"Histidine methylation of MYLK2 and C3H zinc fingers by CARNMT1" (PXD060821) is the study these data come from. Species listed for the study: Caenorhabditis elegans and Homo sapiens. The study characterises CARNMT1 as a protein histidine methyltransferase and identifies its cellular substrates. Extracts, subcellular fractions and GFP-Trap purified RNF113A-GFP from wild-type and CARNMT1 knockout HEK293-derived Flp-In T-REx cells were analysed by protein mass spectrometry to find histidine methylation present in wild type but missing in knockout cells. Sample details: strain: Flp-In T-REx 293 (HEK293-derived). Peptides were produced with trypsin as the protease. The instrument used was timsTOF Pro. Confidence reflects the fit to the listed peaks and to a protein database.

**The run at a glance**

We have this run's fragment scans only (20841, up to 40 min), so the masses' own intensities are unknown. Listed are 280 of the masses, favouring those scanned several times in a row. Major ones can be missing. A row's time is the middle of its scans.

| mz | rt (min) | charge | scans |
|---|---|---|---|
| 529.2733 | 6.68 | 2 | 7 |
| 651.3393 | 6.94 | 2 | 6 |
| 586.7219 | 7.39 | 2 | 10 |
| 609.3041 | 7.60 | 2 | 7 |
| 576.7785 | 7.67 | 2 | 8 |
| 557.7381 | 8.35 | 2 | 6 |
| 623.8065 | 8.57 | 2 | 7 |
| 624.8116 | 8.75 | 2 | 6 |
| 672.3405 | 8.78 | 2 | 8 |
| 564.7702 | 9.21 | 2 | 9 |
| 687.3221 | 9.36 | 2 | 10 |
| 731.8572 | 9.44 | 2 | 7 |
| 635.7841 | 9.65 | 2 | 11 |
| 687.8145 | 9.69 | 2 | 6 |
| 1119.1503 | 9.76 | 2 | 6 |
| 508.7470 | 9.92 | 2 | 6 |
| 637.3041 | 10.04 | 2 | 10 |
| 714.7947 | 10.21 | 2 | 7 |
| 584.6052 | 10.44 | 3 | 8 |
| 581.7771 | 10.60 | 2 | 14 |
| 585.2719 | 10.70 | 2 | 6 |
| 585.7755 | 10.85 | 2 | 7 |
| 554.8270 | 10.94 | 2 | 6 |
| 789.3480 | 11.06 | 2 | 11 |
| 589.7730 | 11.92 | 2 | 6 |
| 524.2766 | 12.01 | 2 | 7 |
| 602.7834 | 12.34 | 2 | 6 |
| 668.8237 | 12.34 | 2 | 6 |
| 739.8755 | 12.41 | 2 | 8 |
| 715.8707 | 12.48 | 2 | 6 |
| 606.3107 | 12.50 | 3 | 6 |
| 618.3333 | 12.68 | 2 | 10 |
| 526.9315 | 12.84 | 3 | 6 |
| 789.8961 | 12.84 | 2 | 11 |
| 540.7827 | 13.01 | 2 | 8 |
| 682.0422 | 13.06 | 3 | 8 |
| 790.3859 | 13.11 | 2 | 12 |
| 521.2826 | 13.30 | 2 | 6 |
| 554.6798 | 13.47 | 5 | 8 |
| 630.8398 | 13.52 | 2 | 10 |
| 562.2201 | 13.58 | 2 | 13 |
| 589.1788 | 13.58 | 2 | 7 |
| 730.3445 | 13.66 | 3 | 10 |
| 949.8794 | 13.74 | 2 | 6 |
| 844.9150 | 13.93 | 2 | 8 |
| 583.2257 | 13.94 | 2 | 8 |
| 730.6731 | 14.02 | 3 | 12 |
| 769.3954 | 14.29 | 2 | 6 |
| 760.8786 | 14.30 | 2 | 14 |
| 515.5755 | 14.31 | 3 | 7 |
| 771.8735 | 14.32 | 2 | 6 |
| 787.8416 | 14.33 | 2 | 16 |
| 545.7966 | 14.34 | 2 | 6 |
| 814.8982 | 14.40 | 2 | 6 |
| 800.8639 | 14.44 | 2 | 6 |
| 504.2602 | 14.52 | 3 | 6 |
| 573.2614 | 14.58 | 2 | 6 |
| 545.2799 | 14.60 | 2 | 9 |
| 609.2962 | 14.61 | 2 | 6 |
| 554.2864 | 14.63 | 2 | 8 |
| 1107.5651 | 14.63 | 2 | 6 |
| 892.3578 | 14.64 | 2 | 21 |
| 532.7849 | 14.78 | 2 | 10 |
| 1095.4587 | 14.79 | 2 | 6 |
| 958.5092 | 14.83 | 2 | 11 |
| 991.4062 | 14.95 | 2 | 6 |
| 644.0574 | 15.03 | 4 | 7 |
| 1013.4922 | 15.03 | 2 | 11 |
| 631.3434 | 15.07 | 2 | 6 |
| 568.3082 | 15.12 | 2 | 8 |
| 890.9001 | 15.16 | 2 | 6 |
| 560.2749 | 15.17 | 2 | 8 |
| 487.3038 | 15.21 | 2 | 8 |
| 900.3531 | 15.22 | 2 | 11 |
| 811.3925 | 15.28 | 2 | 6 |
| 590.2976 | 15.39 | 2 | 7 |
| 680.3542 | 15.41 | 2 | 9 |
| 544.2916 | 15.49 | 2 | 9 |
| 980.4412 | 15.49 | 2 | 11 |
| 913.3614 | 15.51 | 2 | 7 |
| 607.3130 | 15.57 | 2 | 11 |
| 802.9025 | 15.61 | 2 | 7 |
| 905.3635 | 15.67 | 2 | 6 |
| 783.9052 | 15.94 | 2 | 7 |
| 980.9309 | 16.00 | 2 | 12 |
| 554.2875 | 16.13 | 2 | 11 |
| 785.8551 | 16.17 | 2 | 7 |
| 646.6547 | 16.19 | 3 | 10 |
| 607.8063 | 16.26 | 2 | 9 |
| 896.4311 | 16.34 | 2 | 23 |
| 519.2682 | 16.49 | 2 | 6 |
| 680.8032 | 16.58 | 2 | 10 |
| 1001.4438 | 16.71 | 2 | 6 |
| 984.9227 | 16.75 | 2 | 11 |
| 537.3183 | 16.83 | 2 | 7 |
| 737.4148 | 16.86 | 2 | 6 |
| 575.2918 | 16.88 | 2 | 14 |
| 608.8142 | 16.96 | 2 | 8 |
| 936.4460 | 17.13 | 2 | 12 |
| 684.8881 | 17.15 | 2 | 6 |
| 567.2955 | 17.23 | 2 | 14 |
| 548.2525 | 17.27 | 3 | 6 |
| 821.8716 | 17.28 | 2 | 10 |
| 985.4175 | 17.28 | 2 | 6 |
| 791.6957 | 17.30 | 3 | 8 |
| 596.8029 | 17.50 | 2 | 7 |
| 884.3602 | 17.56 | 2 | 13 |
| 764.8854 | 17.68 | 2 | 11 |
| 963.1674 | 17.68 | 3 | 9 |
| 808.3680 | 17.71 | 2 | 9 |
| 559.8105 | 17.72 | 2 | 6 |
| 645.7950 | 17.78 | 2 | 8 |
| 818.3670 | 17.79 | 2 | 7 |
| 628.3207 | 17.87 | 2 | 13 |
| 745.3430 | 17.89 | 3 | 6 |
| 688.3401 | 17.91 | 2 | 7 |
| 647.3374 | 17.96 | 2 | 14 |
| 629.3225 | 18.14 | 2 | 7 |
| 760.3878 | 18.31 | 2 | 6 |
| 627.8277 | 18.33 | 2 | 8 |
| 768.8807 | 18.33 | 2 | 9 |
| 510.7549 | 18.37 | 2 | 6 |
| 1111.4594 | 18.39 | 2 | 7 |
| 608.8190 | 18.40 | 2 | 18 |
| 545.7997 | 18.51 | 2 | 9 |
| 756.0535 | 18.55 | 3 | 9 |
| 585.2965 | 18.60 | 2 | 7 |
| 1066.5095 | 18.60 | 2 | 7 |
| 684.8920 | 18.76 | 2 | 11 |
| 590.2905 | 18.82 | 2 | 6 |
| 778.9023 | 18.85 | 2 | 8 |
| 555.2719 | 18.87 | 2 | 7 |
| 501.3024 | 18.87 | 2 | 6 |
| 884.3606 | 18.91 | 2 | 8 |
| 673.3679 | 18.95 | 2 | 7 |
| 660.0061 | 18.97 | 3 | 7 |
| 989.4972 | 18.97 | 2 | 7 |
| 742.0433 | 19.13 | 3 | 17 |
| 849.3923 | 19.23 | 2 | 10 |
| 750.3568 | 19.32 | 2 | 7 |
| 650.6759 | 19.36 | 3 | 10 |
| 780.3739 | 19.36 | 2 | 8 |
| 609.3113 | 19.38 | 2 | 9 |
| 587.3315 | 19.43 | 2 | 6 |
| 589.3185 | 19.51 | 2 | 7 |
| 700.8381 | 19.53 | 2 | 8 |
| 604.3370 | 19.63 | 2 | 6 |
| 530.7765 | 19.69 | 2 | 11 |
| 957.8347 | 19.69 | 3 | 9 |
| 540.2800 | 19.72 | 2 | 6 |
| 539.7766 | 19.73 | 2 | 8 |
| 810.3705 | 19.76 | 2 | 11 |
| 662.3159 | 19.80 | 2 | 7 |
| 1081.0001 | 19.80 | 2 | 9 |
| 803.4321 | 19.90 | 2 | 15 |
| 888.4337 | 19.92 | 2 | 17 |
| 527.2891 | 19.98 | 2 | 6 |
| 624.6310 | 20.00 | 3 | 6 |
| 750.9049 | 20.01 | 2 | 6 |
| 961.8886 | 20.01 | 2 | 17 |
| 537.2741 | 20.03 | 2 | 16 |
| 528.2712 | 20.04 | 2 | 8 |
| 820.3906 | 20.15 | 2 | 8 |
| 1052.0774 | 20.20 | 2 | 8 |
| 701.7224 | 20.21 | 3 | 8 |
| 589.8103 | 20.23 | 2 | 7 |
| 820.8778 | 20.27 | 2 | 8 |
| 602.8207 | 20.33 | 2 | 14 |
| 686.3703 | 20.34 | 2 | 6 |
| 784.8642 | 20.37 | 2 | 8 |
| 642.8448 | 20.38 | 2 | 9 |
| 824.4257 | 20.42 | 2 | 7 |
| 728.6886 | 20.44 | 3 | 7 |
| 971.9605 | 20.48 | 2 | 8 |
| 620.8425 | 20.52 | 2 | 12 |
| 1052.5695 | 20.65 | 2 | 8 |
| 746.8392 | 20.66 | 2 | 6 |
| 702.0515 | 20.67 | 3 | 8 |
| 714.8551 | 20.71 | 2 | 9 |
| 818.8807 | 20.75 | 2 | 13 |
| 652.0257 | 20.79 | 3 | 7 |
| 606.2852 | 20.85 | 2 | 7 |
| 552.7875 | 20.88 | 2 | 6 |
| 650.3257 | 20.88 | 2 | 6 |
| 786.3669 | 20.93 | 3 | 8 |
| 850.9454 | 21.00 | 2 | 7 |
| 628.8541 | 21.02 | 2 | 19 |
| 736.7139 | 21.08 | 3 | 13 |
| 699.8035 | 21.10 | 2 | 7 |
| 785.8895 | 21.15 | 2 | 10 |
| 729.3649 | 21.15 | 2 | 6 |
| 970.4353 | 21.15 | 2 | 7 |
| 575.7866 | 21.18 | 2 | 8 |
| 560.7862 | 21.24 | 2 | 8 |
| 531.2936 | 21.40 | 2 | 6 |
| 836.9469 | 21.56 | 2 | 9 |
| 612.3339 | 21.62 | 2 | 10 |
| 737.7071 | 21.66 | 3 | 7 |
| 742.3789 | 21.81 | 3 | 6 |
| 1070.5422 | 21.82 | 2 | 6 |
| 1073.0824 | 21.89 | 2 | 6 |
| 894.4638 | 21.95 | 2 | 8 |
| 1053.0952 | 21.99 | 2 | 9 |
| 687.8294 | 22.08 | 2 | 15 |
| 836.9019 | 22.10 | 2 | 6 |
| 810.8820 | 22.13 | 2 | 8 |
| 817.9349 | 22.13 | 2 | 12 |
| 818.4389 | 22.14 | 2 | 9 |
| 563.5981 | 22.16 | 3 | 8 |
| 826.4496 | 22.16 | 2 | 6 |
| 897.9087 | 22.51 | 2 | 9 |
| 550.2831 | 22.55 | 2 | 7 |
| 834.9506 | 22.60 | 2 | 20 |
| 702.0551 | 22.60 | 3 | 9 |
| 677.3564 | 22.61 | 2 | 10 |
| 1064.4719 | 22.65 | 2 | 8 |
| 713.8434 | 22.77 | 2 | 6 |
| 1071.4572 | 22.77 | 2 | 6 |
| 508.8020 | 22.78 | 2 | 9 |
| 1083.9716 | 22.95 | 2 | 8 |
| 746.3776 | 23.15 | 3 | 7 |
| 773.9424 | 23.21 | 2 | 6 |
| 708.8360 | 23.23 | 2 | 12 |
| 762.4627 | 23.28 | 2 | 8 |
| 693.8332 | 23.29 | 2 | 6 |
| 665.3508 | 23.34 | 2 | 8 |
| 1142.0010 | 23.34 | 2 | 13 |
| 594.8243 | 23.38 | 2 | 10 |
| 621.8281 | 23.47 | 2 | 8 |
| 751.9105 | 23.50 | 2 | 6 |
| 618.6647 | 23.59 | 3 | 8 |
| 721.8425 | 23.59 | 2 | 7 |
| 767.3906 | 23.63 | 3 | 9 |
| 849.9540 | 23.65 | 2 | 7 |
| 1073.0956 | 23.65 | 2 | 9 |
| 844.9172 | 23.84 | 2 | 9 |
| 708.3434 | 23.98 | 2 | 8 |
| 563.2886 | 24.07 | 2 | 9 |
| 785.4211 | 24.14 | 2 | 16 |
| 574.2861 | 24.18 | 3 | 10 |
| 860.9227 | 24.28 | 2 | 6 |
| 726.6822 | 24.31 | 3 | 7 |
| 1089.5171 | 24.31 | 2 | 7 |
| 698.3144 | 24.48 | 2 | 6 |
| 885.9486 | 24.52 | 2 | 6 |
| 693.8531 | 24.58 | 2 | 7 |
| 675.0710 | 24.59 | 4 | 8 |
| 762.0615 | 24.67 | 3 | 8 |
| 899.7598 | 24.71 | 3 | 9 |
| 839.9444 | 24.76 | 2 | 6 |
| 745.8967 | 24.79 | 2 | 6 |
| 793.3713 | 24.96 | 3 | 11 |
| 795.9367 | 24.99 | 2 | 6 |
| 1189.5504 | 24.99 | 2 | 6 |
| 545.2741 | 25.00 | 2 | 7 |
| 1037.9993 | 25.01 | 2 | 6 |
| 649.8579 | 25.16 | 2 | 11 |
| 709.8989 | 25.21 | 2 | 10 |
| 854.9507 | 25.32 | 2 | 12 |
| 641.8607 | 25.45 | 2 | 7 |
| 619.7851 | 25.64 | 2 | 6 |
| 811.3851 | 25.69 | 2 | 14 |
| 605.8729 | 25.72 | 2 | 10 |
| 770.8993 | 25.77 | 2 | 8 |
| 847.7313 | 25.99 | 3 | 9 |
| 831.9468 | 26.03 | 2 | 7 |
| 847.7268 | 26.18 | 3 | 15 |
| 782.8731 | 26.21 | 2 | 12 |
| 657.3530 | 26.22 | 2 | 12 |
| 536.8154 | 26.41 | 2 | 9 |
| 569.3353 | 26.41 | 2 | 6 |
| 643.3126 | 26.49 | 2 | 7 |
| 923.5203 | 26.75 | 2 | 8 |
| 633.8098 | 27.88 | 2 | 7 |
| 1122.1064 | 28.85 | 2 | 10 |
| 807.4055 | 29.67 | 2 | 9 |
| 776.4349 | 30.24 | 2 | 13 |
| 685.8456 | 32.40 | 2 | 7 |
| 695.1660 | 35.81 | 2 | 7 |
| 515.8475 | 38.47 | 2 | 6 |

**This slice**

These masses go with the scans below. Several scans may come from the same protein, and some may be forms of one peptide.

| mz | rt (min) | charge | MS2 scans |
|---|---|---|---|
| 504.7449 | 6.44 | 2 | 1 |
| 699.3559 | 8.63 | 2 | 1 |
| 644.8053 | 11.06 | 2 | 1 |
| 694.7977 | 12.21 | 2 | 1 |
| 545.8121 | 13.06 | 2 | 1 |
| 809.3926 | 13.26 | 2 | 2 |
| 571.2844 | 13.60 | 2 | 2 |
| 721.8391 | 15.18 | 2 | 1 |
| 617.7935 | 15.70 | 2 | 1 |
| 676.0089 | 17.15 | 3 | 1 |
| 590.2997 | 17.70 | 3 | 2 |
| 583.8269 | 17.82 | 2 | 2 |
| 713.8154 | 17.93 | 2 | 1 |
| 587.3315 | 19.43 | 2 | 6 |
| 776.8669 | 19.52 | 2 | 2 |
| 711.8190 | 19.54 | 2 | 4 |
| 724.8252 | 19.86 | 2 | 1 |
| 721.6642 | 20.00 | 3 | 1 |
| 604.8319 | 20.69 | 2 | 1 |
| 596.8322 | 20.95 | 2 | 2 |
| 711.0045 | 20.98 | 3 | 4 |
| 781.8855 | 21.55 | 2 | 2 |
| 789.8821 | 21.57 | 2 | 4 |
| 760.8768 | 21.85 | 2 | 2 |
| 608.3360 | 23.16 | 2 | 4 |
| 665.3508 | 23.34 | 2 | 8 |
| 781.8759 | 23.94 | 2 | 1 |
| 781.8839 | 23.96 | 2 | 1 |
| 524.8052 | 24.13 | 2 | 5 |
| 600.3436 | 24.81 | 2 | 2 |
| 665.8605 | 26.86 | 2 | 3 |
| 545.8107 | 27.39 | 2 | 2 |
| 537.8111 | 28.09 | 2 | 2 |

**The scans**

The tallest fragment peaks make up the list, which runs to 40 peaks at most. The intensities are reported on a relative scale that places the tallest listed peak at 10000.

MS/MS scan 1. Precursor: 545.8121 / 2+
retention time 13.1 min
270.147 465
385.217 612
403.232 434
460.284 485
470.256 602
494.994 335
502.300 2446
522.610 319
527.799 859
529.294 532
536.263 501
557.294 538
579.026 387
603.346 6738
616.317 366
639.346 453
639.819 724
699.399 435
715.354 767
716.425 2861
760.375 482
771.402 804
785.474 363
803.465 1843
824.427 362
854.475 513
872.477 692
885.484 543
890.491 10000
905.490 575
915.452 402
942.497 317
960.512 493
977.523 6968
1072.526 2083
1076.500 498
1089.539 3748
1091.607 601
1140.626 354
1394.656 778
Top candidate: LSSSLTVQQK - 99%
Protein: Interleukin-1 receptor-associated kinase 1-binding protein 1 (IRAK1BP1, Q5VVH5, Homo sapiens)
Fragment ions: 890.491 is y8 | 977.523 is y9 | 603.346 is y5 | 716.425 is y6 | 502.300 is y4 | 803.465 is y7 | 872.477 is y8-H2O | 385.217 is y3-H2O | 470.256 is b5-H2O | 960.512 is y9-NH3 | 270.147 is b3-H2O | 699.399 is y6-NH3 | 403.232 is y3

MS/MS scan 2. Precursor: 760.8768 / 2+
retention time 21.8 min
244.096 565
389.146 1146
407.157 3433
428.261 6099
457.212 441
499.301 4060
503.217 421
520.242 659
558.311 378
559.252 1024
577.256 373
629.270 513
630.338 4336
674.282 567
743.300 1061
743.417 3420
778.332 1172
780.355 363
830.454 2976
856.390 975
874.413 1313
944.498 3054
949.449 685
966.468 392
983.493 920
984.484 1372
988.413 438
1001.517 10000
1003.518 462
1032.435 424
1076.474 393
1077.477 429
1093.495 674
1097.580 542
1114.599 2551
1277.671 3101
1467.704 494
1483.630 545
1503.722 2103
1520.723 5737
Top candidate: ENYLGNSLMAPVGR - 99%
Protein: Multiple myeloma tumor-associated protein 2 (MMTAG2, Q9BU76, Homo sapiens)
Fragment ions: 1001.517 is y10 | 428.261 is y4 | 630.338 is y6 | 499.301 is y5 | 407.157 is b3 | 743.417 is y7 | 1277.671 is y12 | 944.498 is y9 | 830.454 is y8 | 1114.599 is y11 | 984.484 is y10-NH3 | 778.332 is b7 | 389.146 is b3-H2O | 559.252 is b5-H2O | 983.493 is y10-H2O | 1093.495 is b10 | 520.242 is b4 | 674.282 is b6-NH3 | 244.096 is b2 | 1097.580 is y11-NH3 | 1077.477 is b10-NH3 isotope | 503.217 is b4-NH3 | 1076.474 is b10-NH3 | 577.256 is b5

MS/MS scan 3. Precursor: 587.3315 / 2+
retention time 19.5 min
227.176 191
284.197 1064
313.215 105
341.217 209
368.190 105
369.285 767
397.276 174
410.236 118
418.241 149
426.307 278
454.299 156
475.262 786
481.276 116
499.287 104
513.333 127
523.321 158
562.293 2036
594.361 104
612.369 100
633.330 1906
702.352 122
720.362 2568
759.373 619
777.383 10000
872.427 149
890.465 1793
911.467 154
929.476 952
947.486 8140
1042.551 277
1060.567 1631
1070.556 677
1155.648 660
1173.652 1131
Top candidate: LLGLGSASGSVGR - 99%
Protein: Multiple myeloma tumor-associated protein 2 (MMTAG2, Q9BU76, Homo sapiens)
Fragment ions: 777.383 is y9 | 947.486 is y11 | 720.362 is y8 | 562.293 is y6 | 633.330 is y7 | 890.465 is y10 | 1060.567 is y12 | 1173.652 is precursor | 284.197 is b3 | 929.476 is y11-H2O | 475.262 is y5 | 369.285 is a4 | 759.373 is y9-H2O | 426.307 is a5 | 1042.551 is y12-H2O | 341.217 is internal LGLG | 227.176 is b2 | 397.276 is b4 | 523.321 is b6-H2O | 454.299 is b5 | 418.241 is y4 | 702.352 is y8-H2O | 594.361 is b7-H2O | 612.369 is b7

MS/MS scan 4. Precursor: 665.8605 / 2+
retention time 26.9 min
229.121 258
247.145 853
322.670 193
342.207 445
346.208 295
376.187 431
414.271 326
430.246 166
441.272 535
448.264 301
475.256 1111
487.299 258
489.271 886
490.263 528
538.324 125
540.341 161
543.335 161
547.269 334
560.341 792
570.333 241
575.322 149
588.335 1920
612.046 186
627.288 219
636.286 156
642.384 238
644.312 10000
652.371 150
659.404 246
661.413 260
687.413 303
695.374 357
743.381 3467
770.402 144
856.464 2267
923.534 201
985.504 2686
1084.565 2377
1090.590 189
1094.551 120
Top candidate: VFVELVPWADR - 99%
Protein: Interleukin-1 receptor-associated kinase 1-binding protein 1 (IRAK1BP1, Q5VVH5, Homo sapiens)
Fragment ions: 644.312 is y5 | 743.381 is y6 | 985.504 is y8 | 1084.565 is y9 | 856.464 is y7 | 588.335 is b5 | 475.256 is b4 | 489.271 is internal FVEL | 247.145 is b2 | 560.341 is a5 | 441.272 is internal VELV | 376.187 is internal FVE | 547.269 is y4 | 687.413 is b6 | 346.208 is b3 | 570.333 is b5-H2O | 627.288 is y5-NH3

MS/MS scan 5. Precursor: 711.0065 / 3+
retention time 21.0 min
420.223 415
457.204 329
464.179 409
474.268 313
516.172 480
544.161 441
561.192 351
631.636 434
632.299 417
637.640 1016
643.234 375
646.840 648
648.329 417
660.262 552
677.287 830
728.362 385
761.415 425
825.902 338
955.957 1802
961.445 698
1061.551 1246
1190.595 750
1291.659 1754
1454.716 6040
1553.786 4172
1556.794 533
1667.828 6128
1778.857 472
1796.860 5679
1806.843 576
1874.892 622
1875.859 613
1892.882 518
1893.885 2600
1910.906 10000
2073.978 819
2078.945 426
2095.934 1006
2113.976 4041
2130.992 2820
Top candidate: GYNENVYTEDGKLDIWSK - 99%
Protein: Mediator of RNA polymerase II transcription subunit 27 (MED27, Q6P2C8, Homo sapiens)
Fragment ions: 1910.906 is y16 | 1667.828 is y14 | 1454.716 is y12 | 1796.860 is y15 | 1553.786 is y13 | 2130.992 is precursor | 1893.885 is y16-NH3 | 955.957 is y16++ | 1291.659 is y11 | 1061.551 is y9 | 637.640 is y16+++ | 677.287 is b6 | 2073.978 is y17 | 1190.595 is y10 | 660.262 is b6-NH3 | 1892.882 is y16-H2O | 1778.857 is y15-H2O | 761.415 is y6 | 648.329 is y5 | 420.223 is y3 | 464.179 is b4 | 561.192 is b5-NH3 | 825.902 is y14-NH3++ | 457.204 is internal NENV

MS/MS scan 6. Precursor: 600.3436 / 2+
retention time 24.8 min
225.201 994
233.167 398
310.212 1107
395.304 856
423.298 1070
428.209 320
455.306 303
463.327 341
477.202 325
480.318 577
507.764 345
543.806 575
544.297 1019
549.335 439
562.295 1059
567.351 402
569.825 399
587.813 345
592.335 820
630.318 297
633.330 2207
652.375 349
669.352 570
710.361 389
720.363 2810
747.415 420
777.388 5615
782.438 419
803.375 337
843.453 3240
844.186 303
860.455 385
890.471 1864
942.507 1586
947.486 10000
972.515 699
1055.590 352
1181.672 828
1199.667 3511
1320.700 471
Against scan 3, the neutral mass is about 26.02 Da heavier. The peaks in common include scan 3's y6, y7, y8, y9, y10 and y11. Moved by the same mass: that scan's b3 to 310.212, b4 to 423.298, b5 to 480.318.
Top candidate: (+26.02)-LLGLGSASGSVGR - 85%
Protein: Multiple myeloma tumor-associated protein 2 (MMTAG2, Q9BU76, Homo sapiens)
Fragment ions: 947.486 is y11 | 777.388 is y9 | 1199.667 is precursor | 720.363 is y8 | 633.330 is y7 | 890.471 is y10 | 310.212 is b3 | 423.298 is b4 | 562.295 is y6 | 395.304 is a4 | 480.318 is b5 | 549.335 is b6-H2O | 782.438 is b9 | 567.351 is b6

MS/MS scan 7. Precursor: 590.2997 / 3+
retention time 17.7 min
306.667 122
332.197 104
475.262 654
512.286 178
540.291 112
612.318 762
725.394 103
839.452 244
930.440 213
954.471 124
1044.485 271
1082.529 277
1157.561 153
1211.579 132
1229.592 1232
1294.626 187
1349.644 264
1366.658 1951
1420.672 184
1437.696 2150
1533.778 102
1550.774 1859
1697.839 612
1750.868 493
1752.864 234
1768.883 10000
Top candidate: AFIAHFQDNLHSVNR - 99%
Protein: Mediator of RNA polymerase II transcription subunit 27 (MED27, Q6P2C8, Homo sapiens)
Fragment ions: 1768.883 is precursor | 1437.696 is y12 | 1366.658 is y11 | 1550.774 is y13 | 1229.592 is y10 | 612.318 is y5 | 475.262 is y4 | 1697.839 is y14 | 1082.529 is y9 | 1044.485 is b9 | 1349.644 is y11-NH3 | 839.452 is y7 | 930.440 is b8 | 1294.626 is b11 | 1420.672 is y12-NH3 | 1157.561 is b10 | 1211.579 is y10-H2O | 954.471 is y8 | 306.667 is y5++ | 540.291 is b5 | 332.197 is b3 | 725.394 is y6

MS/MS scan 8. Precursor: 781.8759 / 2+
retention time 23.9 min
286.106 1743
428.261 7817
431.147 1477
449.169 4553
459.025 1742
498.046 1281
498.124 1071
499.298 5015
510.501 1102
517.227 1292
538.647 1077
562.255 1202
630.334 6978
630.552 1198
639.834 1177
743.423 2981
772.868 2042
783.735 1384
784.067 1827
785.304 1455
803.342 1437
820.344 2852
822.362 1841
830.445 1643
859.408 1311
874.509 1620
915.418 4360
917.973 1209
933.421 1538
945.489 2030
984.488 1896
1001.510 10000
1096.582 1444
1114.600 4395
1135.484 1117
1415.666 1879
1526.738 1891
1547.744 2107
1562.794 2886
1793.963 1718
Relative to scan 2, this peptide measures about 42.00 Da heavier. Shared peaks include that scan's y4, y5, y6, y7, y8, y10 and y11. Shifted by that mass: that scan's b7 to 820.344.
Top candidate: (+42.01)-ENYLGNSLMAPVGR - 90%
Protein: Multiple myeloma tumor-associated protein 2 (MMTAG2, Q9BU76, Homo sapiens)
Fragment ions: 1001.510 is y10 | 428.261 is y4 | 630.334 is y6 | 499.298 is y5 | 449.169 is b3 | 1114.600 is y11 | 915.418 is b8-H2O | 743.423 is y7 | 820.344 is b7 | 772.868 is precursor-H2O++ | 984.488 is y10-NH3 | 286.106 is b2 | 830.445 is y8 | 933.421 is b8 | 1096.582 is y11-H2O | 562.255 is b4

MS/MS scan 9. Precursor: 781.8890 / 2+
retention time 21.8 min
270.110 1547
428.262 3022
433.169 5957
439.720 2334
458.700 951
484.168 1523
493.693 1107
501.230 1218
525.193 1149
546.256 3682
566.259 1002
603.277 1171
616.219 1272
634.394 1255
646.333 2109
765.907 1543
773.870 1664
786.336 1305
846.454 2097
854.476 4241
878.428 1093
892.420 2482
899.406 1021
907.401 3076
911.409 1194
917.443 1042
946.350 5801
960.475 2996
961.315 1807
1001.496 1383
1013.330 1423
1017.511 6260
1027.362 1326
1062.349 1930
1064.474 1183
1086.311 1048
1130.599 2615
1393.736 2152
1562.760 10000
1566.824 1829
Top candidate: (+26.02)-ENYLGNSLM(+15.99)APVGR - 90%
Protein: Multiple myeloma tumor-associated protein 2 (MMTAG2, Q9BU76, Homo sapiens)
Fragment ions: 1562.760 is precursor | 1017.511 is y10 | 433.169 is b3 | 546.256 is b4 | 428.262 is y4 | 1130.599 is y11 | 646.333 is y6 | 846.454 is y8 | 270.110 is b2 | 786.336 is b7-H2O | 1064.474 is b9 | 603.277 is b5 | 917.443 is b8

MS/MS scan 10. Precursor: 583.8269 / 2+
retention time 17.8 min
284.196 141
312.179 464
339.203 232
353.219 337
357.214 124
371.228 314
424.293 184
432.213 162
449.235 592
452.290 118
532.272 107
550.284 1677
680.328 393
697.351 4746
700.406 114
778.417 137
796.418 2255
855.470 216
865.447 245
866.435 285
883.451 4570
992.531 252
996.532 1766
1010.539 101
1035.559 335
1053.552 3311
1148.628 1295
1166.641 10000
Top candidate: LGLSVFTHHR - 99%
Protein: Multiple myeloma tumor-associated protein 2 (MMTAG2, Q9BU76, Homo sapiens)
Fragment ions: 1166.641 is precursor | 697.351 is y5 | 883.451 is y7 | 1053.552 is y9 | 796.418 is y6 | 996.532 is y8 | 550.284 is y4 | 449.235 is y3 | 312.179 is y2 | 680.328 is y5-NH3 | 353.219 is b4-H2O | 371.228 is b4 | 992.531 is b9 | 865.447 is y7-H2O | 855.470 is b8 | 432.213 is y3-NH3 | 284.196 is b3 | 357.214 is internal GLSV | 452.290 is b5-H2O | 700.406 is b7-H2O | 532.272 is y4-H2O

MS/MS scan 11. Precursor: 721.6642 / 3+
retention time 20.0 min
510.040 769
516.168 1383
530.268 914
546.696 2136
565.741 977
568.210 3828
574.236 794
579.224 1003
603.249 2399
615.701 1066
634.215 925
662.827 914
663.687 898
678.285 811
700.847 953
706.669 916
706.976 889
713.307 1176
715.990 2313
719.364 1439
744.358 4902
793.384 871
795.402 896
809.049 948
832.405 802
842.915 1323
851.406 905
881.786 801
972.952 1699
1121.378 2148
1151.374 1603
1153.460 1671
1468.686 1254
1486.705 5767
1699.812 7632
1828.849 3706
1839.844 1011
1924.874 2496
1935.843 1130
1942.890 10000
Top candidate: GYNENVYTEDGKLDIW(+31.99)SK - 25%
Protein: Mediator of RNA polymerase II transcription subunit 27 (MED27, Q6P2C8, Homo sapiens), if the peptide is right
Fragment ions: 1942.890 is y16 | 1699.812 is y14 | 1486.705 is y12 | 1828.849 is y15 | 1924.874 is y16-H2O | 715.990 is precursor-NH3+++ | 1468.686 is y12-H2O | 793.384 is y13++

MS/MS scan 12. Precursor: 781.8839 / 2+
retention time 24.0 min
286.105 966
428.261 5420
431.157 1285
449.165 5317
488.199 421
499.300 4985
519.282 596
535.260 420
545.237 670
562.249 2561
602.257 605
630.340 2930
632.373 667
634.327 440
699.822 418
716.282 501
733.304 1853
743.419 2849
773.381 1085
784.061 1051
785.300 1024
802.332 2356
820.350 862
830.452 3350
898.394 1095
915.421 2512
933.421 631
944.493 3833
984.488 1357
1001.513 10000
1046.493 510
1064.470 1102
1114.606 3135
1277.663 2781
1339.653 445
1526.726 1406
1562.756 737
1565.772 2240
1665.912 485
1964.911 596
Same precursor as scan 8 and at about the same time. Recurring here: scan 8's b8, y4, y5, y6, y7, y8, y10 and y11.
Top candidate: (+42.01)-ENYLGNSLMAPVGR - 90%
Protein: Multiple myeloma tumor-associated protein 2 (MMTAG2, Q9BU76, Homo sapiens)
Fragment ions: 1001.513 is y10 | 428.261 is y4 | 449.165 is b3 | 499.300 is y5 | 944.493 is y9 | 830.452 is y8 | 1114.606 is y11 | 630.340 is y6 | 743.419 is y7 | 1277.663 is y12 | 562.249 is b4 | 915.421 is b8-H2O | 802.332 is b7-H2O | 733.304 is b6 | 984.488 is y10-NH3 | 431.157 is b3-H2O | 1064.470 is b9 | 773.381 is precursor-NH3++ | 286.105 is b2 | 820.350 is b7 | 1562.756 is precursor | 933.421 is b8 | 716.282 is b6-NH3

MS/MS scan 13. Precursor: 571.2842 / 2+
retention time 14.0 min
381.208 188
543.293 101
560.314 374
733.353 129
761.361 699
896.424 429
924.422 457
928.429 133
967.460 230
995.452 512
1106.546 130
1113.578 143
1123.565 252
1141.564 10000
Top candidate: GRDLTW(+31.99)YAK - 90%
Protein: Multiple myeloma tumor-associated protein 2 (MMTAG2, Q9BU76, Homo sapiens)
Fragment ions: 1141.564 is precursor | 761.361 is b6 | 995.452 is b8 | 924.422 is b7 | 896.424 is a7 | 967.460 is a8 | 381.208 is y3 | 928.429 is y7 | 543.293 is b5

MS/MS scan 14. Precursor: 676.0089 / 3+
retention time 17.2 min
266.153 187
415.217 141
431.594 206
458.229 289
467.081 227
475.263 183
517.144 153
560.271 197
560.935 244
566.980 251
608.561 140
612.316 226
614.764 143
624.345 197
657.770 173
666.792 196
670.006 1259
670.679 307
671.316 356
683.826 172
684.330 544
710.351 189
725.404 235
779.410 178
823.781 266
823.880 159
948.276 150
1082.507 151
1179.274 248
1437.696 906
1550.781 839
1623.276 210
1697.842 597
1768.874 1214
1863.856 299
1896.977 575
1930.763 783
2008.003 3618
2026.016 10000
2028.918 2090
Against scan 7, this peptide measures about 257.13 Da heavier. Shared peaks include scan 7's y4, y5, y6, y12, y13 and y14.
Top candidate: EKAFIAHFQDNLHSVNR - 99%
Protein: Mediator of RNA polymerase II transcription subunit 27 (MED27, Q6P2C8, Homo sapiens)
Fragment ions: 2026.016 is precursor | 670.006 is precursor-H2O+++ | 1768.874 is y15 | 1437.696 is y12 | 1550.781 is y13 | 1697.842 is y14 | 1896.977 is y16 | 458.229 is y4-NH3 | 725.404 is y6 | 612.316 is y5 | 710.351 is y12-H2O++ | 475.263 is y4 | 779.410 is b7-H2O | 683.826 is y11++

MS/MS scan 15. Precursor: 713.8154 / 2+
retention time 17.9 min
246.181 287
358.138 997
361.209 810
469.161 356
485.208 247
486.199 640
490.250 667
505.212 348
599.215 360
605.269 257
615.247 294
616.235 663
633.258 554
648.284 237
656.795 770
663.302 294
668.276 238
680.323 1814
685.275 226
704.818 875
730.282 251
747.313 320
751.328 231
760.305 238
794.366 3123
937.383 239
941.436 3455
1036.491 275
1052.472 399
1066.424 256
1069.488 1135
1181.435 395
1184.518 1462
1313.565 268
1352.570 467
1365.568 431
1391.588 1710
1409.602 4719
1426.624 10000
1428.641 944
Top candidate: GGQDQFNW(+3.99)EDVK - 90%
Protein: Multiple myeloma tumor-associated protein 2 (MMTAG2, Q9BU76, Homo sapiens)
Fragment ions: 1426.624 is precursor | 941.436 is y7 | 794.366 is y6 | 680.323 is y5 | 1184.518 is y9 | 1069.488 is y8 | 358.138 is b4 | 704.818 is precursor-H2O++ | 361.209 is y3 | 656.795 is y10++ | 490.250 is y4 | 616.235 is b6-NH3 | 486.199 is b5 | 633.258 is b6 | 1352.570 is y11-NH3 | 1052.472 is y8-NH3 | 1181.435 is b10 | 469.161 is b5-NH3 | 747.313 is b7 | 663.302 is y5-NH3 | 615.247 is b6-H2O | 246.181 is y2 | 605.269 is a6 | 1066.424 is b9 | 730.282 is b7-NH3 | 937.383 is b8 | 648.284 is y10-NH3++

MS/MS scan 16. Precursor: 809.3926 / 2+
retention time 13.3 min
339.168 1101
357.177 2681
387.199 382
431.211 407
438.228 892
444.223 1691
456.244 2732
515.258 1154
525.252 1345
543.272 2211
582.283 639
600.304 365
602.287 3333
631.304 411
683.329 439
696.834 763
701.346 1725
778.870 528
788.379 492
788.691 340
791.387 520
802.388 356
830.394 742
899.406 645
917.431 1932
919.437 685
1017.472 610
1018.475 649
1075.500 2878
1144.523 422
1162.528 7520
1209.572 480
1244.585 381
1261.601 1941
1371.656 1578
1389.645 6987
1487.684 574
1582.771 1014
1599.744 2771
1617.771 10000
Top candidate: EVQVSGTSEVSAGPDR - 99%
Protein: Interleukin-1 receptor-associated kinase 1-binding protein 1 (IRAK1BP1, Q5VVH5, Homo sapiens)
Fragment ions: 1617.771 is precursor | 1162.528 is y12 | 1389.645 is y14 | 602.287 is y6 | 1075.500 is y11 | 456.244 is b4 | 357.177 is b3 | 543.272 is b5 | 1261.601 is y13 | 917.431 is b9 | 701.346 is b7 | 444.223 is y4 | 1371.656 is y14-H2O | 515.258 is y5 | 339.168 is b3-H2O | 438.228 is b4-H2O | 830.394 is y8 | 1018.475 is y10 | 899.406 is b9-H2O | 582.283 is b6-H2O | 788.379 is b8 | 683.329 is b7-H2O | 1144.523 is y12-H2O | 631.304 is y13++ | 387.199 is y3 | 1244.585 is y13-NH3 | 600.304 is b6

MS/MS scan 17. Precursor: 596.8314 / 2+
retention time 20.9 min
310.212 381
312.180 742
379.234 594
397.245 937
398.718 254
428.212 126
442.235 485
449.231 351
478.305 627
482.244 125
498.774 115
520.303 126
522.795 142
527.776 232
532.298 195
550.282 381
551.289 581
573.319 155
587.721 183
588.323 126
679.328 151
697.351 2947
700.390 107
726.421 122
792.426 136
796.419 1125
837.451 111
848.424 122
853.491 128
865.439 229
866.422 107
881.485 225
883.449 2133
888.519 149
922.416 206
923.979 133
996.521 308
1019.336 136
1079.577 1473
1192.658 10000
Relative to scan 10, this peptide measures about 26.01 Da heavier. Shared peaks include scan 10's y2, y3, y4, y5, y6, y7 and y8. Moved by the same mass: scan 10's b3 to 310.212, b4 to 397.245, b8 to 881.485.
Top candidate: (+26.02)-LGLSVFTHHR - 70%
Protein: Multiple myeloma tumor-associated protein 2 (MMTAG2, Q9BU76, Homo sapiens), if the peptide is right
Fragment ions: 1192.658 is precursor | 697.351 is y5 | 883.449 is y7 | 796.419 is y6 | 397.245 is b4 | 312.180 is y2 | 478.305 is b5-H2O | 379.234 is b4-H2O | 442.235 is y7++ | 310.212 is b3 | 550.282 is y4 | 449.231 is y3 | 996.521 is y8 | 398.718 is y6++ | 865.439 is y7-H2O | 881.485 is b8 | 853.491 is a8 | 588.323 is precursor-NH3++ | 726.421 is b7-H2O | 498.774 is y8++ | 866.422 is y7-NH3

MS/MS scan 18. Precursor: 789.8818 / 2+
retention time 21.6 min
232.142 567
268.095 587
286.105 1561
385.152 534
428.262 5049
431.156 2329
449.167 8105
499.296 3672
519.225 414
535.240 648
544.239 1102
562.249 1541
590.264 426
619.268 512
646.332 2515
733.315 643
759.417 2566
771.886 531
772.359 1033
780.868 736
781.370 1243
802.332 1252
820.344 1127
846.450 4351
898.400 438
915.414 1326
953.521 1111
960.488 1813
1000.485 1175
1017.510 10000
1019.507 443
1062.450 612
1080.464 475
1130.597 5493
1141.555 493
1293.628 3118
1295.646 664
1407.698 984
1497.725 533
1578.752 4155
Against scan 12, the neutral mass is about 16.00 Da heavier. Shared peaks include scan 12's b2, b3, b4, b6, b7, y4 and y5. Moved by the same mass: that scan's b9 to 1080.464, y6 to 646.332, y7 to 759.417, y8 to 846.450, y9 to 960.488.
Top candidate: (+42.01)-ENYLGNSLM(+15.99)APVGR - 85%
Protein: Multiple myeloma tumor-associated protein 2 (MMTAG2, Q9BU76, Homo sapiens)
Fragment ions: 1017.510 is y10 | 449.167 is b3 | 1130.597 is y11 | 428.262 is y4 | 846.450 is y8 | 1578.752 is precursor | 499.296 is y5 | 759.417 is y7 | 646.332 is y6 | 431.156 is b3-H2O | 960.488 is y9 | 286.105 is b2 | 562.249 is b4 | 915.414 is b8-H2O | 802.332 is b7-H2O | 781.370 is precursor-NH3++ | 1000.485 is y10-NH3 | 820.344 is b7 | 544.239 is b4-H2O | 1407.698 is y13 | 780.868 is precursor-H2O++ | 733.315 is b6 | 1062.450 is b9-H2O | 268.095 is b2-H2O | 232.142 is y2 | 619.268 is b5 | 1080.464 is b9

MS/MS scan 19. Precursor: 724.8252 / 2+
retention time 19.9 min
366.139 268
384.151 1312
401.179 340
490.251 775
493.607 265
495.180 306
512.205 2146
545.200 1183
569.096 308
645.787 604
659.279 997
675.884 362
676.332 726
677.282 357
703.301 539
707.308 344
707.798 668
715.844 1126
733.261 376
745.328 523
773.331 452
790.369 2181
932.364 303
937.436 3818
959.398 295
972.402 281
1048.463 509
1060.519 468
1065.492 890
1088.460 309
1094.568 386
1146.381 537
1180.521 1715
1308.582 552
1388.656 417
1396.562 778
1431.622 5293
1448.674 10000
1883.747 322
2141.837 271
Compared with scan 15, the neutral mass is about 22.02 Da heavier. The peaks in common include that scan's y4. Moved by the same mass: scan 15's b8 to 959.398, b9 to 1088.460.
Top candidate: (+26.02)-GGQDQFNWEDVK - 80%
Protein: Multiple myeloma tumor-associated protein 2 (MMTAG2, Q9BU76, Homo sapiens), if the peptide is right
Fragment ions: 937.436 is y7 | 790.369 is y6 | 512.205 is b5 | 1180.521 is y9 | 384.151 is b4 | 545.200 is internal NWED | 659.279 is b6 | 1065.492 is y8 | 490.251 is y4 | 676.332 is y5 | 645.787 is y10-H2O++ | 1308.582 is y10 | 745.328 is a7 | 1048.463 is y8-NH3 | 773.331 is b7 | 1088.460 is b9 | 495.180 is b5-NH3 | 959.398 is b8 | 366.139 is b4-H2O

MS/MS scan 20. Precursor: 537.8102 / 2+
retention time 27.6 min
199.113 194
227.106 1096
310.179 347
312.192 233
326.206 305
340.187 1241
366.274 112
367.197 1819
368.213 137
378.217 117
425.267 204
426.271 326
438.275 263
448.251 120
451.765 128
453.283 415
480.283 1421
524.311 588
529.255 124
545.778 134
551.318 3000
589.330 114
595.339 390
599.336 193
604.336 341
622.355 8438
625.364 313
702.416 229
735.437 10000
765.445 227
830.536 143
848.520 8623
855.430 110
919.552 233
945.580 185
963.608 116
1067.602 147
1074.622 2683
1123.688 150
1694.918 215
Top candidate: (+26.02)-EALLAALGYK - 90%
Protein: Multiple myeloma tumor-associated protein 2 (MMTAG2, Q9BU76, Homo sapiens)
Fragment ions: 735.437 is y7 | 848.520 is y8 | 622.355 is y6 | 551.318 is y5 | 1074.622 is precursor | 367.197 is y3 | 480.283 is y4 | 340.187 is b3 | 227.106 is b2 | 524.311 is b5 | 595.339 is b6 | 310.179 is y2 | 312.192 is a3 | 919.552 is y9 | 765.445 is b8 | 451.765 is y9-NH3++

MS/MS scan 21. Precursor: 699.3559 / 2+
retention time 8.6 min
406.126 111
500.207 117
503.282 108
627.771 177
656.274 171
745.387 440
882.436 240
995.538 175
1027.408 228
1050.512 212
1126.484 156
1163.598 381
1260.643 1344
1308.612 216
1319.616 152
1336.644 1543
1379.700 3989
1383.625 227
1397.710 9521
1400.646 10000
Top candidate: HPLSSTQAQTATR - 90%
Protein: Interleukin-1 receptor-associated kinase 1-binding protein 1 (IRAK1BP1, Q5VVH5, Homo sapiens)
Fragment ions: 1397.710 is precursor | 1260.643 is y12 | 1163.598 is y11 | 1050.512 is y10

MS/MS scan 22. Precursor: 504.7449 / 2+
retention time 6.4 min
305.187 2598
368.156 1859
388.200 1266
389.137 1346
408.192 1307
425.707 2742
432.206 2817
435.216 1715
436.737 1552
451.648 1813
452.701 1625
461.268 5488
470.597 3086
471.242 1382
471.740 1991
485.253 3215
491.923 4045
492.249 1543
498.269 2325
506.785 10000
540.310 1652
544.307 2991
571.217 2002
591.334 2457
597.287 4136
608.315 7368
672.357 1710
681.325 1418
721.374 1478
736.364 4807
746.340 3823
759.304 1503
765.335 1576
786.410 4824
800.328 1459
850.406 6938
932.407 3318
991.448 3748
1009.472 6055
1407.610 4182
Top candidate: SANQM(+15.99)GVSAK - 99%
Protein: Mediator of RNA polymerase II transcription subunit 27 (MED27, Q6P2C8, Homo sapiens)
Fragment ions: 608.315 is y6 | 850.406 is y8 | 461.268 is y5 | 786.410 is y8-CH4SO | 736.364 is y7 | 544.307 is y6-CH4SO | 425.707 is y8++ | 305.187 is y3

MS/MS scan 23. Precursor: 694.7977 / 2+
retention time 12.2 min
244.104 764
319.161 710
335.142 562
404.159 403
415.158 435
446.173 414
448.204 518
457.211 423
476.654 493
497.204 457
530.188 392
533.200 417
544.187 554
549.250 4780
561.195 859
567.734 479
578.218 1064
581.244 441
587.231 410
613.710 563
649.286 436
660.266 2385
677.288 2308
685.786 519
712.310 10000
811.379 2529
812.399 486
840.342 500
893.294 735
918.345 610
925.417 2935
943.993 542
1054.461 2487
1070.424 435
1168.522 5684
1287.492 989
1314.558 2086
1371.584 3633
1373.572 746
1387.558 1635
Against scan 5, this peptide measures about 742.42 Da lighter. The peaks in common include that scan's b6. Shifted by that mass: that scan's y11 to 549.250 (y5 here), y12 to 712.310 (y6 here), y13 to 811.379 (y7 here), y14 to 925.417 (y8 here), y15 to 1054.461 (y9 here).
Top candidate: GYNENVYTEDGK - 99%
Protein: Mediator of RNA polymerase II transcription subunit 27 (MED27, Q6P2C8, Homo sapiens)
Fragment ions: 712.310 is y6 | 1168.522 is y10 | 549.250 is y5 | 925.417 is y8 | 811.379 is y7 | 1054.461 is y9 | 660.266 is b6-NH3 | 677.288 is b6 | 1314.558 is y11-NH3 | 578.218 is b5 | 561.195 is b5-NH3 | 319.161 is y3 | 685.786 is precursor-H2O++ | 448.204 is y4 | 840.342 is b7 | 1070.424 is b9 | 446.173 is b4-H2O

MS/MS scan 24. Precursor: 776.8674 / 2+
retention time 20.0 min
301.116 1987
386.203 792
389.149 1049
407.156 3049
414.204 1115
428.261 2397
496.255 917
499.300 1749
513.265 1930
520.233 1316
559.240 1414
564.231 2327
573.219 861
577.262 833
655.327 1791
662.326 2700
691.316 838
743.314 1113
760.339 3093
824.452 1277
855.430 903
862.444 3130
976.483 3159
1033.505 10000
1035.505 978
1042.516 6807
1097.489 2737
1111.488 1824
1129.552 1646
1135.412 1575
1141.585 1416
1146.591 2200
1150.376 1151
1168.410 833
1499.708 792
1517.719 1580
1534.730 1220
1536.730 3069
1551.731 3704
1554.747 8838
Against scan 2, this peptide measures about 31.98 Da heavier. Shared peaks include that scan's b3, b4, b5, y4 and y5. Moved by the same mass: scan 2's y6 to 662.326, y8 to 862.444, y9 to 976.483, y10 to 1033.505, y11 to 1146.591.
Top candidate: ENYLGNSLM(+31.99)APVGR - 90%
Protein: Multiple myeloma tumor-associated protein 2 (MMTAG2, Q9BU76, Homo sapiens)
Fragment ions: 1033.505 is y10 | 976.483 is y9 | 862.444 is y8 | 407.156 is b3 | 662.326 is y6 | 428.261 is y4 | 1146.591 is y11 | 655.327 is y12++ | 499.300 is y5 | 1129.552 is y11-NH3 | 559.240 is b5-H2O | 520.233 is b4 | 389.149 is b3-H2O | 577.262 is b5

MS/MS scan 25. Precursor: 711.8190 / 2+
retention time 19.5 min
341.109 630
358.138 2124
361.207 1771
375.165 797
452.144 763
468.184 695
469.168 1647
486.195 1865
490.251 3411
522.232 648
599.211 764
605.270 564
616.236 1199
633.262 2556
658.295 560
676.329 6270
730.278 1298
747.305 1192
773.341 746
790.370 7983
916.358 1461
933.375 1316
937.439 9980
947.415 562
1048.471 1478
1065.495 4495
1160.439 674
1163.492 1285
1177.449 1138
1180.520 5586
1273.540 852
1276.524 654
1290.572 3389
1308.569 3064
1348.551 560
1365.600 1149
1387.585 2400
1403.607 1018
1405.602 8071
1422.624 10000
Against scan 15, the neutral mass is about 3.99 Da lighter. Recurring here: that scan's b4, b5, b6, b7, y3 and y4. Moved by the same mass: scan 15's b8 to 933.375, b10 to 1177.449, y5 to 676.329, y6 to 790.370, y7 to 937.439.
Top candidate: GGQDQFNWEDVK - 99%
Protein: Multiple myeloma tumor-associated protein 2 (MMTAG2, Q9BU76, Homo sapiens)
Fragment ions: 1422.624 is precursor | 937.439 is y7 | 790.370 is y6 | 676.329 is y5 | 1180.520 is y9 | 1065.495 is y8 | 490.251 is y4 | 1290.572 is y10-H2O | 1308.569 is y10 | 633.262 is b6 | 358.138 is b4 | 486.195 is b5 | 361.207 is y3 | 469.168 is b5-NH3 | 1048.471 is y8-NH3 | 916.358 is b8-NH3 | 933.375 is b8 | 730.278 is b7-NH3 | 1163.492 is y9-NH3 | 616.236 is b6-NH3 | 747.305 is b7 | 1365.600 is y11 | 1177.449 is b10 | 773.341 is y6-NH3 | 468.184 is b5-H2O | 1160.439 is b10-NH3 | 1276.524 is b11 | 341.109 is b4-NH3 | 605.270 is a6

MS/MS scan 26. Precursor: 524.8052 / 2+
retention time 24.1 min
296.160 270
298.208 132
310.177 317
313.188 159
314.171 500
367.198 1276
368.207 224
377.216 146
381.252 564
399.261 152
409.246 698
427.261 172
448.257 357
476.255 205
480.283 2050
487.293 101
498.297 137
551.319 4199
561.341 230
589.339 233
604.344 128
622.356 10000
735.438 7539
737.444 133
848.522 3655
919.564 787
Against scan 20, this peptide measures about 26.01 Da lighter. Recurring here: that scan's y2, y3, y4, y5, y6, y7, y8 and y9. Moved by the same mass: that scan's b3 to 314.171, b5 to 498.297.
Top candidate: EALLAALGYK - 99%
Protein: Multiple myeloma tumor-associated protein 2 (MMTAG2, Q9BU76, Homo sapiens)
Fragment ions: 622.356 is y6 | 735.438 is y7 | 551.319 is y5 | 848.522 is y8 | 480.283 is y4 | 367.198 is y3 | 919.564 is y9 | 409.246 is b4-H2O | 314.171 is b3 | 310.177 is y2 | 296.160 is b3-H2O | 427.261 is b4 | 313.188 is internal AALG | 399.261 is a4 | 498.297 is b5

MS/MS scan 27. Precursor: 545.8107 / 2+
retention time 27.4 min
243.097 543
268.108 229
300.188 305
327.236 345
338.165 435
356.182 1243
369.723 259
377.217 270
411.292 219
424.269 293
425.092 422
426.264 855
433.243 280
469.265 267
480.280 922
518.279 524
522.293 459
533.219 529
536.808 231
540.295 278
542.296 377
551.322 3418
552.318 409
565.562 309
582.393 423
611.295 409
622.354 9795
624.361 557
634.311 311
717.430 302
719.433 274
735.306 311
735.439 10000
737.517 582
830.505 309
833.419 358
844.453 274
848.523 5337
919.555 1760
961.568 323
Compared with scan 26, this peptide measures about 42.01 Da heavier. Recurring here: that scan's y4, y5, y6, y7, y8 and y9. Shifted by that mass: scan 26's b3 to 356.182, b4 to 469.265.
Top candidate: (+42.01)-EALLAALGYK - 85%
Protein: Multiple myeloma tumor-associated protein 2 (MMTAG2, Q9BU76, Homo sapiens)
Fragment ions: 735.439 is y7 | 622.354 is y6 | 848.523 is y8 | 551.322 is y5 | 919.555 is y9 | 356.182 is b3 | 480.280 is y4 | 243.097 is b2 | 522.293 is b5-H2O | 469.265 is b4 | 536.808 is precursor-H2O++

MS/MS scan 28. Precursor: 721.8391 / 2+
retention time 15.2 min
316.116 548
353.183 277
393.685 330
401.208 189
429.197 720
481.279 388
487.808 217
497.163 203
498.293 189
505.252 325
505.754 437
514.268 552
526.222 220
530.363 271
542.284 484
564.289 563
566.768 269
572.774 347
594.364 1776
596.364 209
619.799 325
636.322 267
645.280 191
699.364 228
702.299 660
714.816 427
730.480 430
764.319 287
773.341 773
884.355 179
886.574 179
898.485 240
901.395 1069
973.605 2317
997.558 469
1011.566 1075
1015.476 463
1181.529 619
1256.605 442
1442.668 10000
Top candidate: DAELIQAGHMDSR - 99%
Protein: Bromodomain-containing protein 8 (BRD8, Q9H0E9, Homo sapiens)
Fragment ions: 1442.668 is precursor | 901.395 is y8 | 773.341 is y7 | 429.197 is b4 | 702.299 is y6 | 1181.529 is b11 | 564.289 is y10++ | 316.116 is b3 | 542.284 is b5 | 1256.605 is y11 | 619.799 is y11-H2O++ | 645.280 is y5 | 884.355 is y8-NH3

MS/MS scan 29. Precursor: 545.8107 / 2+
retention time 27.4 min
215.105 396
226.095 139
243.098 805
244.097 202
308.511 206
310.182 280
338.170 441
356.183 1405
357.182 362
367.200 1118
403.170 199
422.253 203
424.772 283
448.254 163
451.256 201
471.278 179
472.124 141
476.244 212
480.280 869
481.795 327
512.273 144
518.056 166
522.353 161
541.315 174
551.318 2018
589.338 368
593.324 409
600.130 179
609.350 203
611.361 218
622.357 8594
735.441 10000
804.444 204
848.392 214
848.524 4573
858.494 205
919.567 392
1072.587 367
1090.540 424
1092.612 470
Same precursor as scan 27 and at about the same time. Recurring here: scan 27's b2, b3, y4, y5, y6, y7, y8 and y9.
Top candidate: (+42.01)-EALLAALGYK - 85%
Protein: Multiple myeloma tumor-associated protein 2 (MMTAG2, Q9BU76, Homo sapiens)
Fragment ions: 735.441 is y7 | 622.357 is y6 | 848.524 is y8 | 551.318 is y5 | 356.183 is b3 | 367.200 is y3 | 480.280 is y4 | 243.098 is b2 | 338.170 is b3-H2O | 593.324 is b6-H2O | 215.105 is a2 | 919.567 is y9 | 424.772 is y8++ | 310.182 is y2 | 451.256 is b4-H2O

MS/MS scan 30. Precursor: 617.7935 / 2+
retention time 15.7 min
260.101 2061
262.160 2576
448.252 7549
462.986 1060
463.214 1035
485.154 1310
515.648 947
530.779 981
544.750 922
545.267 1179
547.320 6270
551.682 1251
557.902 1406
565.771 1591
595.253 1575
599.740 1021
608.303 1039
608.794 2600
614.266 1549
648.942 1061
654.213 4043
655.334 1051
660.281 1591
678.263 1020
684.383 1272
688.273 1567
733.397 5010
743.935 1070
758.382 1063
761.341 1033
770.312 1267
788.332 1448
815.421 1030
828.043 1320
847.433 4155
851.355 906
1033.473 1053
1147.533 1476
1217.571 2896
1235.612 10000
Top candidate: SGDQNWVSVSR - 99%
Protein: Bromodomain-containing protein 8 (BRD8, Q9H0E9, Homo sapiens)
Fragment ions: 448.252 is y4 | 547.320 is y5 | 733.397 is y6 | 847.433 is y7 | 608.794 is precursor-H2O++ | 565.771 is y10-NH3++ | 688.273 is b6 | 1147.533 is y10 | 485.154 is b5-NH3 | 770.312 is b7-NH3

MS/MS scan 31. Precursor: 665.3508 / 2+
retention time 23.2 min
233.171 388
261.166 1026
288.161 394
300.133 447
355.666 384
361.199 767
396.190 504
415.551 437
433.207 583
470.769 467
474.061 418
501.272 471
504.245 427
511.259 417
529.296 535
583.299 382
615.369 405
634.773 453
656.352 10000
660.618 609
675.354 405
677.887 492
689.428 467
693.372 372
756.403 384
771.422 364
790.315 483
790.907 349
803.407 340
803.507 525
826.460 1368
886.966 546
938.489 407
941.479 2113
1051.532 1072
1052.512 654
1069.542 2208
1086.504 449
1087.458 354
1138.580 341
Top candidate: FLQDGLPPTWR - 99%
Protein: Mediator of RNA polymerase II transcription subunit 27 (MED27, Q6P2C8, Homo sapiens)
Fragment ions: 656.352 is y5 | 1069.542 is y9 | 941.479 is y8 | 826.460 is y7 | 1051.532 is y9-H2O | 361.199 is y2 | 1052.512 is y9-NH3 | 504.245 is b4 | 583.299 is y10-NH3++

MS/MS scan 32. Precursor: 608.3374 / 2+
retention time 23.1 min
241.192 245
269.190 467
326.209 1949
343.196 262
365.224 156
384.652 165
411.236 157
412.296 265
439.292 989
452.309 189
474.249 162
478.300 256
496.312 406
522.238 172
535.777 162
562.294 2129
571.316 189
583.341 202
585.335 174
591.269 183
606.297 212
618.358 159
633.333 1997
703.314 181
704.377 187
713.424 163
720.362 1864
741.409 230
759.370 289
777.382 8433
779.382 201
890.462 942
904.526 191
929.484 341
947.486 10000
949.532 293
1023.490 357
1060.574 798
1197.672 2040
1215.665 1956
Relative to scan 3, the neutral mass is about 42.01 Da heavier. Shared peaks include scan 3's y6, y7, y8, y9, y10, y11 and y12. Shifted by that mass: scan 3's b2 to 269.190, b3 to 326.209, b4 to 439.292, b5 to 496.312.
Top candidate: (+42.01)-LLGLGSASGSVGR - 80%
Protein: Multiple myeloma tumor-associated protein 2 (MMTAG2, Q9BU76, Homo sapiens), if the peptide is right
Fragment ions: 947.486 is y11 | 777.382 is y9 | 562.294 is y6 | 633.333 is y7 | 1215.665 is precursor | 326.209 is b3 | 720.362 is y8 | 439.292 is b4 | 890.462 is y10 | 1060.574 is y12 | 269.190 is b2 | 496.312 is b5 | 929.484 is y11-H2O | 759.370 is y9-H2O | 478.300 is b5-H2O | 241.192 is a2 | 741.409 is b8 | 583.341 is b6 | 474.249 is y11++

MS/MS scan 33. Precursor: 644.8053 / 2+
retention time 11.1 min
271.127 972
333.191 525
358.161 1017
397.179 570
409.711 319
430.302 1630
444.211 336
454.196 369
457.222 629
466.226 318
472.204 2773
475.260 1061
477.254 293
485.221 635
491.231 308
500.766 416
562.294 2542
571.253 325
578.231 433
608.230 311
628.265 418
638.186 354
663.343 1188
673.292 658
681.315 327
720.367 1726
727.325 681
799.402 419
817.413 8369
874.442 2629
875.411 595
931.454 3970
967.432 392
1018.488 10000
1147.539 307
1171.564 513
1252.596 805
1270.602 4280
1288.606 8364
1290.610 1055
Top candidate: (+42.01)-VESGGPGTSAASAR - 85%
Protein: Multiple myeloma tumor-associated protein 2 (MMTAG2, Q9BU76, Homo sapiens)
Fragment ions: 1018.488 is y12 | 817.413 is y9 | 1288.606 is precursor | 931.454 is y11 | 472.204 is b5 | 874.442 is y10 | 562.294 is y6 | 720.367 is y8 | 663.343 is y7 | 475.260 is y5 | 358.161 is b3 | 271.127 is b2 | 727.325 is b8 | 457.222 is y11-H2O++ | 397.179 is b4-H2O | 333.191 is y3 | 799.402 is y9-H2O | 454.196 is b5-H2O | 444.211 is a5 | 466.226 is y11++ | 1147.539 is y13

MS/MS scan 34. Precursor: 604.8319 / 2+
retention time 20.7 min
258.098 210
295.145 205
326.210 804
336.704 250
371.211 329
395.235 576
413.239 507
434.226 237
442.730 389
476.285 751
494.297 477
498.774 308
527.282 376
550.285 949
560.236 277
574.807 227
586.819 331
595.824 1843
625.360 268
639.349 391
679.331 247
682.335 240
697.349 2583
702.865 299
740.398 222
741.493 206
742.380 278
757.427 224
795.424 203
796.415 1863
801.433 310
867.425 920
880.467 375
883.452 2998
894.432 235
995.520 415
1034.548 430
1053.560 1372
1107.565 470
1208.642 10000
Relative to scan 10, the neutral mass is about 42.01 Da heavier. Shared peaks include that scan's y4, y5, y6, y7 and y9. Shifted by that mass: that scan's b3 to 326.210, b4 to 413.239, b9 to 1034.548.
Top candidate: (+42.01)-LGLSVFTHHR - 90%
Protein: Multiple myeloma tumor-associated protein 2 (MMTAG2, Q9BU76, Homo sapiens)
Fragment ions: 883.452 is y7 | 697.349 is y5 | 796.415 is y6 | 595.824 is precursor-H2O++ | 1053.560 is y9 | 550.285 is y4 | 326.210 is b3 | 395.235 is b4-H2O | 413.239 is b4 | 494.297 is b5-H2O | 1034.548 is b9 | 527.282 is y9++ | 498.774 is y8++ | 679.331 is y5-H2O

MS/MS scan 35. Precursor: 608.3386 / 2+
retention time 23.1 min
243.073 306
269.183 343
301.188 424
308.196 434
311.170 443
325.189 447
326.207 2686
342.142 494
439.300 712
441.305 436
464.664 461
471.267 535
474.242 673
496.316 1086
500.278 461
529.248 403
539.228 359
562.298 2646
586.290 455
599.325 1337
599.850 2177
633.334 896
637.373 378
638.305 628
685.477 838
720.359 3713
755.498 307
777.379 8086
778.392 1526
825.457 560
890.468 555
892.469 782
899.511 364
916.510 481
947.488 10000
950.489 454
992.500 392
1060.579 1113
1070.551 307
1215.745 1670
Compared with scan 3, the neutral mass is about 42.01 Da heavier. The peaks in common include scan 3's y6, y7, y8, y9, y10, y11 and y12. Shifted by that mass: that scan's b2 to 269.183, b3 to 326.207, b4 to 439.300, b5 to 496.316.
Top candidate: (+42.01)-LLGLGSASGSVGR - 85%
Protein: Multiple myeloma tumor-associated protein 2 (MMTAG2, Q9BU76, Homo sapiens)
Fragment ions: 947.488 is y11 | 777.379 is y9 | 720.359 is y8 | 326.207 is b3 | 562.298 is y6 | 599.325 is precursor-H2O++ | 1060.579 is y12 | 496.316 is b5 | 633.334 is y7 | 439.300 is b4 | 474.242 is y11++ | 890.468 is y10 | 308.196 is b3-H2O | 269.183 is b2

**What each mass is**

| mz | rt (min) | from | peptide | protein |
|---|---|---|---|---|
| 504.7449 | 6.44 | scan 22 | SANQM(+15.99)GVSAK | MED27 |
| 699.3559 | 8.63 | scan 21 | HPLSSTQAQTATR | IRAK1BP1 |
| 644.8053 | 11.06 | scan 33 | (+42.01)-VESGGPGTSAASAR | MMTAG2 |
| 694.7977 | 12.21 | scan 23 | GYNENVYTEDGK | MED27 |
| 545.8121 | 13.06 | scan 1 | LSSSLTVQQK | IRAK1BP1 |
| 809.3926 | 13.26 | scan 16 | EVQVSGTSEVSAGPDR | IRAK1BP1 |
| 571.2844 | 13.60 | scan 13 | GRDLTW(+31.99)YAK | MMTAG2 |
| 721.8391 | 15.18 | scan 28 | DAELIQAGHMDSR | BRD8 |
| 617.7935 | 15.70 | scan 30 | SGDQNWVSVSR | BRD8 |
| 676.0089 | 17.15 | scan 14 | EKAFIAHFQDNLHSVNR | MED27 |
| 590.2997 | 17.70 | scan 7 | AFIAHFQDNLHSVNR | MED27 |
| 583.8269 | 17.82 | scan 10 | LGLSVFTHHR | MMTAG2 |
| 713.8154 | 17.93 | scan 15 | GGQDQFNW(+3.99)EDVK | MMTAG2 |
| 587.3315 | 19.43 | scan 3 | LLGLGSASGSVGR | MMTAG2 |
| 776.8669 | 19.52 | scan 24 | ENYLGNSLM(+31.99)APVGR | MMTAG2 |
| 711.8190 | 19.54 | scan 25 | GGQDQFNWEDVK | MMTAG2 |
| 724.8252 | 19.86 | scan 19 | (+26.02)-GGQDQFNWEDVK (uncertain) | MMTAG2, if the peptide is right |
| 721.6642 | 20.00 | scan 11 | GYNENVYTEDGKLDIW(+31.99)SK (only a guess) | MED27, if the peptide is right |
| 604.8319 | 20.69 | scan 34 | (+42.01)-LGLSVFTHHR | MMTAG2 |
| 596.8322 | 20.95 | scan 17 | (+26.02)-LGLSVFTHHR (uncertain) | MMTAG2, if the peptide is right |
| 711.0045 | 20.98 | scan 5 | GYNENVYTEDGKLDIWSK | MED27 |
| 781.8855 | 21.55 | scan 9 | (+26.02)-ENYLGNSLM(+15.99)APVGR | MMTAG2 |
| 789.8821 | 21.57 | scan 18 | (+42.01)-ENYLGNSLM(+15.99)APVGR | MMTAG2 |
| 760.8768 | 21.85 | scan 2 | ENYLGNSLMAPVGR | MMTAG2 |
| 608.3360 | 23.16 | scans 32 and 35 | (+42.01)-LLGLGSASGSVGR | MMTAG2 |
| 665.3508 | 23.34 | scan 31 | FLQDGLPPTWR | MED27 |
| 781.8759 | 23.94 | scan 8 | (+42.01)-ENYLGNSLMAPVGR | MMTAG2 |
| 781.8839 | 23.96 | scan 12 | (+42.01)-ENYLGNSLMAPVGR | MMTAG2 |
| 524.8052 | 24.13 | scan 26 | EALLAALGYK | MMTAG2 |
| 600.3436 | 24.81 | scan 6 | (+26.02)-LLGLGSASGSVGR | MMTAG2 |
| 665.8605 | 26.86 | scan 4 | VFVELVPWADR | IRAK1BP1 |
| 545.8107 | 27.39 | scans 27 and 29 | (+42.01)-EALLAALGYK | MMTAG2 |
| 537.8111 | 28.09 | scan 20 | (+26.02)-EALLAALGYK | MMTAG2 |

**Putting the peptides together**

- Scans 1, 4, 16 and 21: 4 peptides of Interleukin-1 receptor-associated kinase 1-binding protein 1 (IRAK1BP1, Q5VVH5, Homo sapiens). These scans cover residues 11-21, 39-67 and 223-232 of its 260 residues.
- Scans 2, 3, 6, 8, 9, 10, 12, 13, 15, 18, 20, 24, 25, 26, 27, 29, 33, 34 and 35: 7 peptides of Multiple myeloma tumor-associated protein 2 (MMTAG2, Q9BU76, Homo sapiens). These scans cover residues 11-22, 28-41, 45-53, 76-85, 118-130 and 143-166 of its 263 residues. Scans 17, 19 and 32 may belong here too.
- Scans 5, 7, 14, 22, 23 and 31: 6 peptides of Mediator of RNA polymerase II transcription subunit 27 (MED27, Q6P2C8, Homo sapiens). These scans cover residues 49-65, 136-145, 216-233 and 287-297 of its 311 residues. Scan 11 may belong here too.
- Scans 28 and 30: 2 peptides of Bromodomain-containing protein 8 (BRD8, Q9H0E9, Homo sapiens). These scans cover residues 34-44 and 125-137 of its 1235 residues.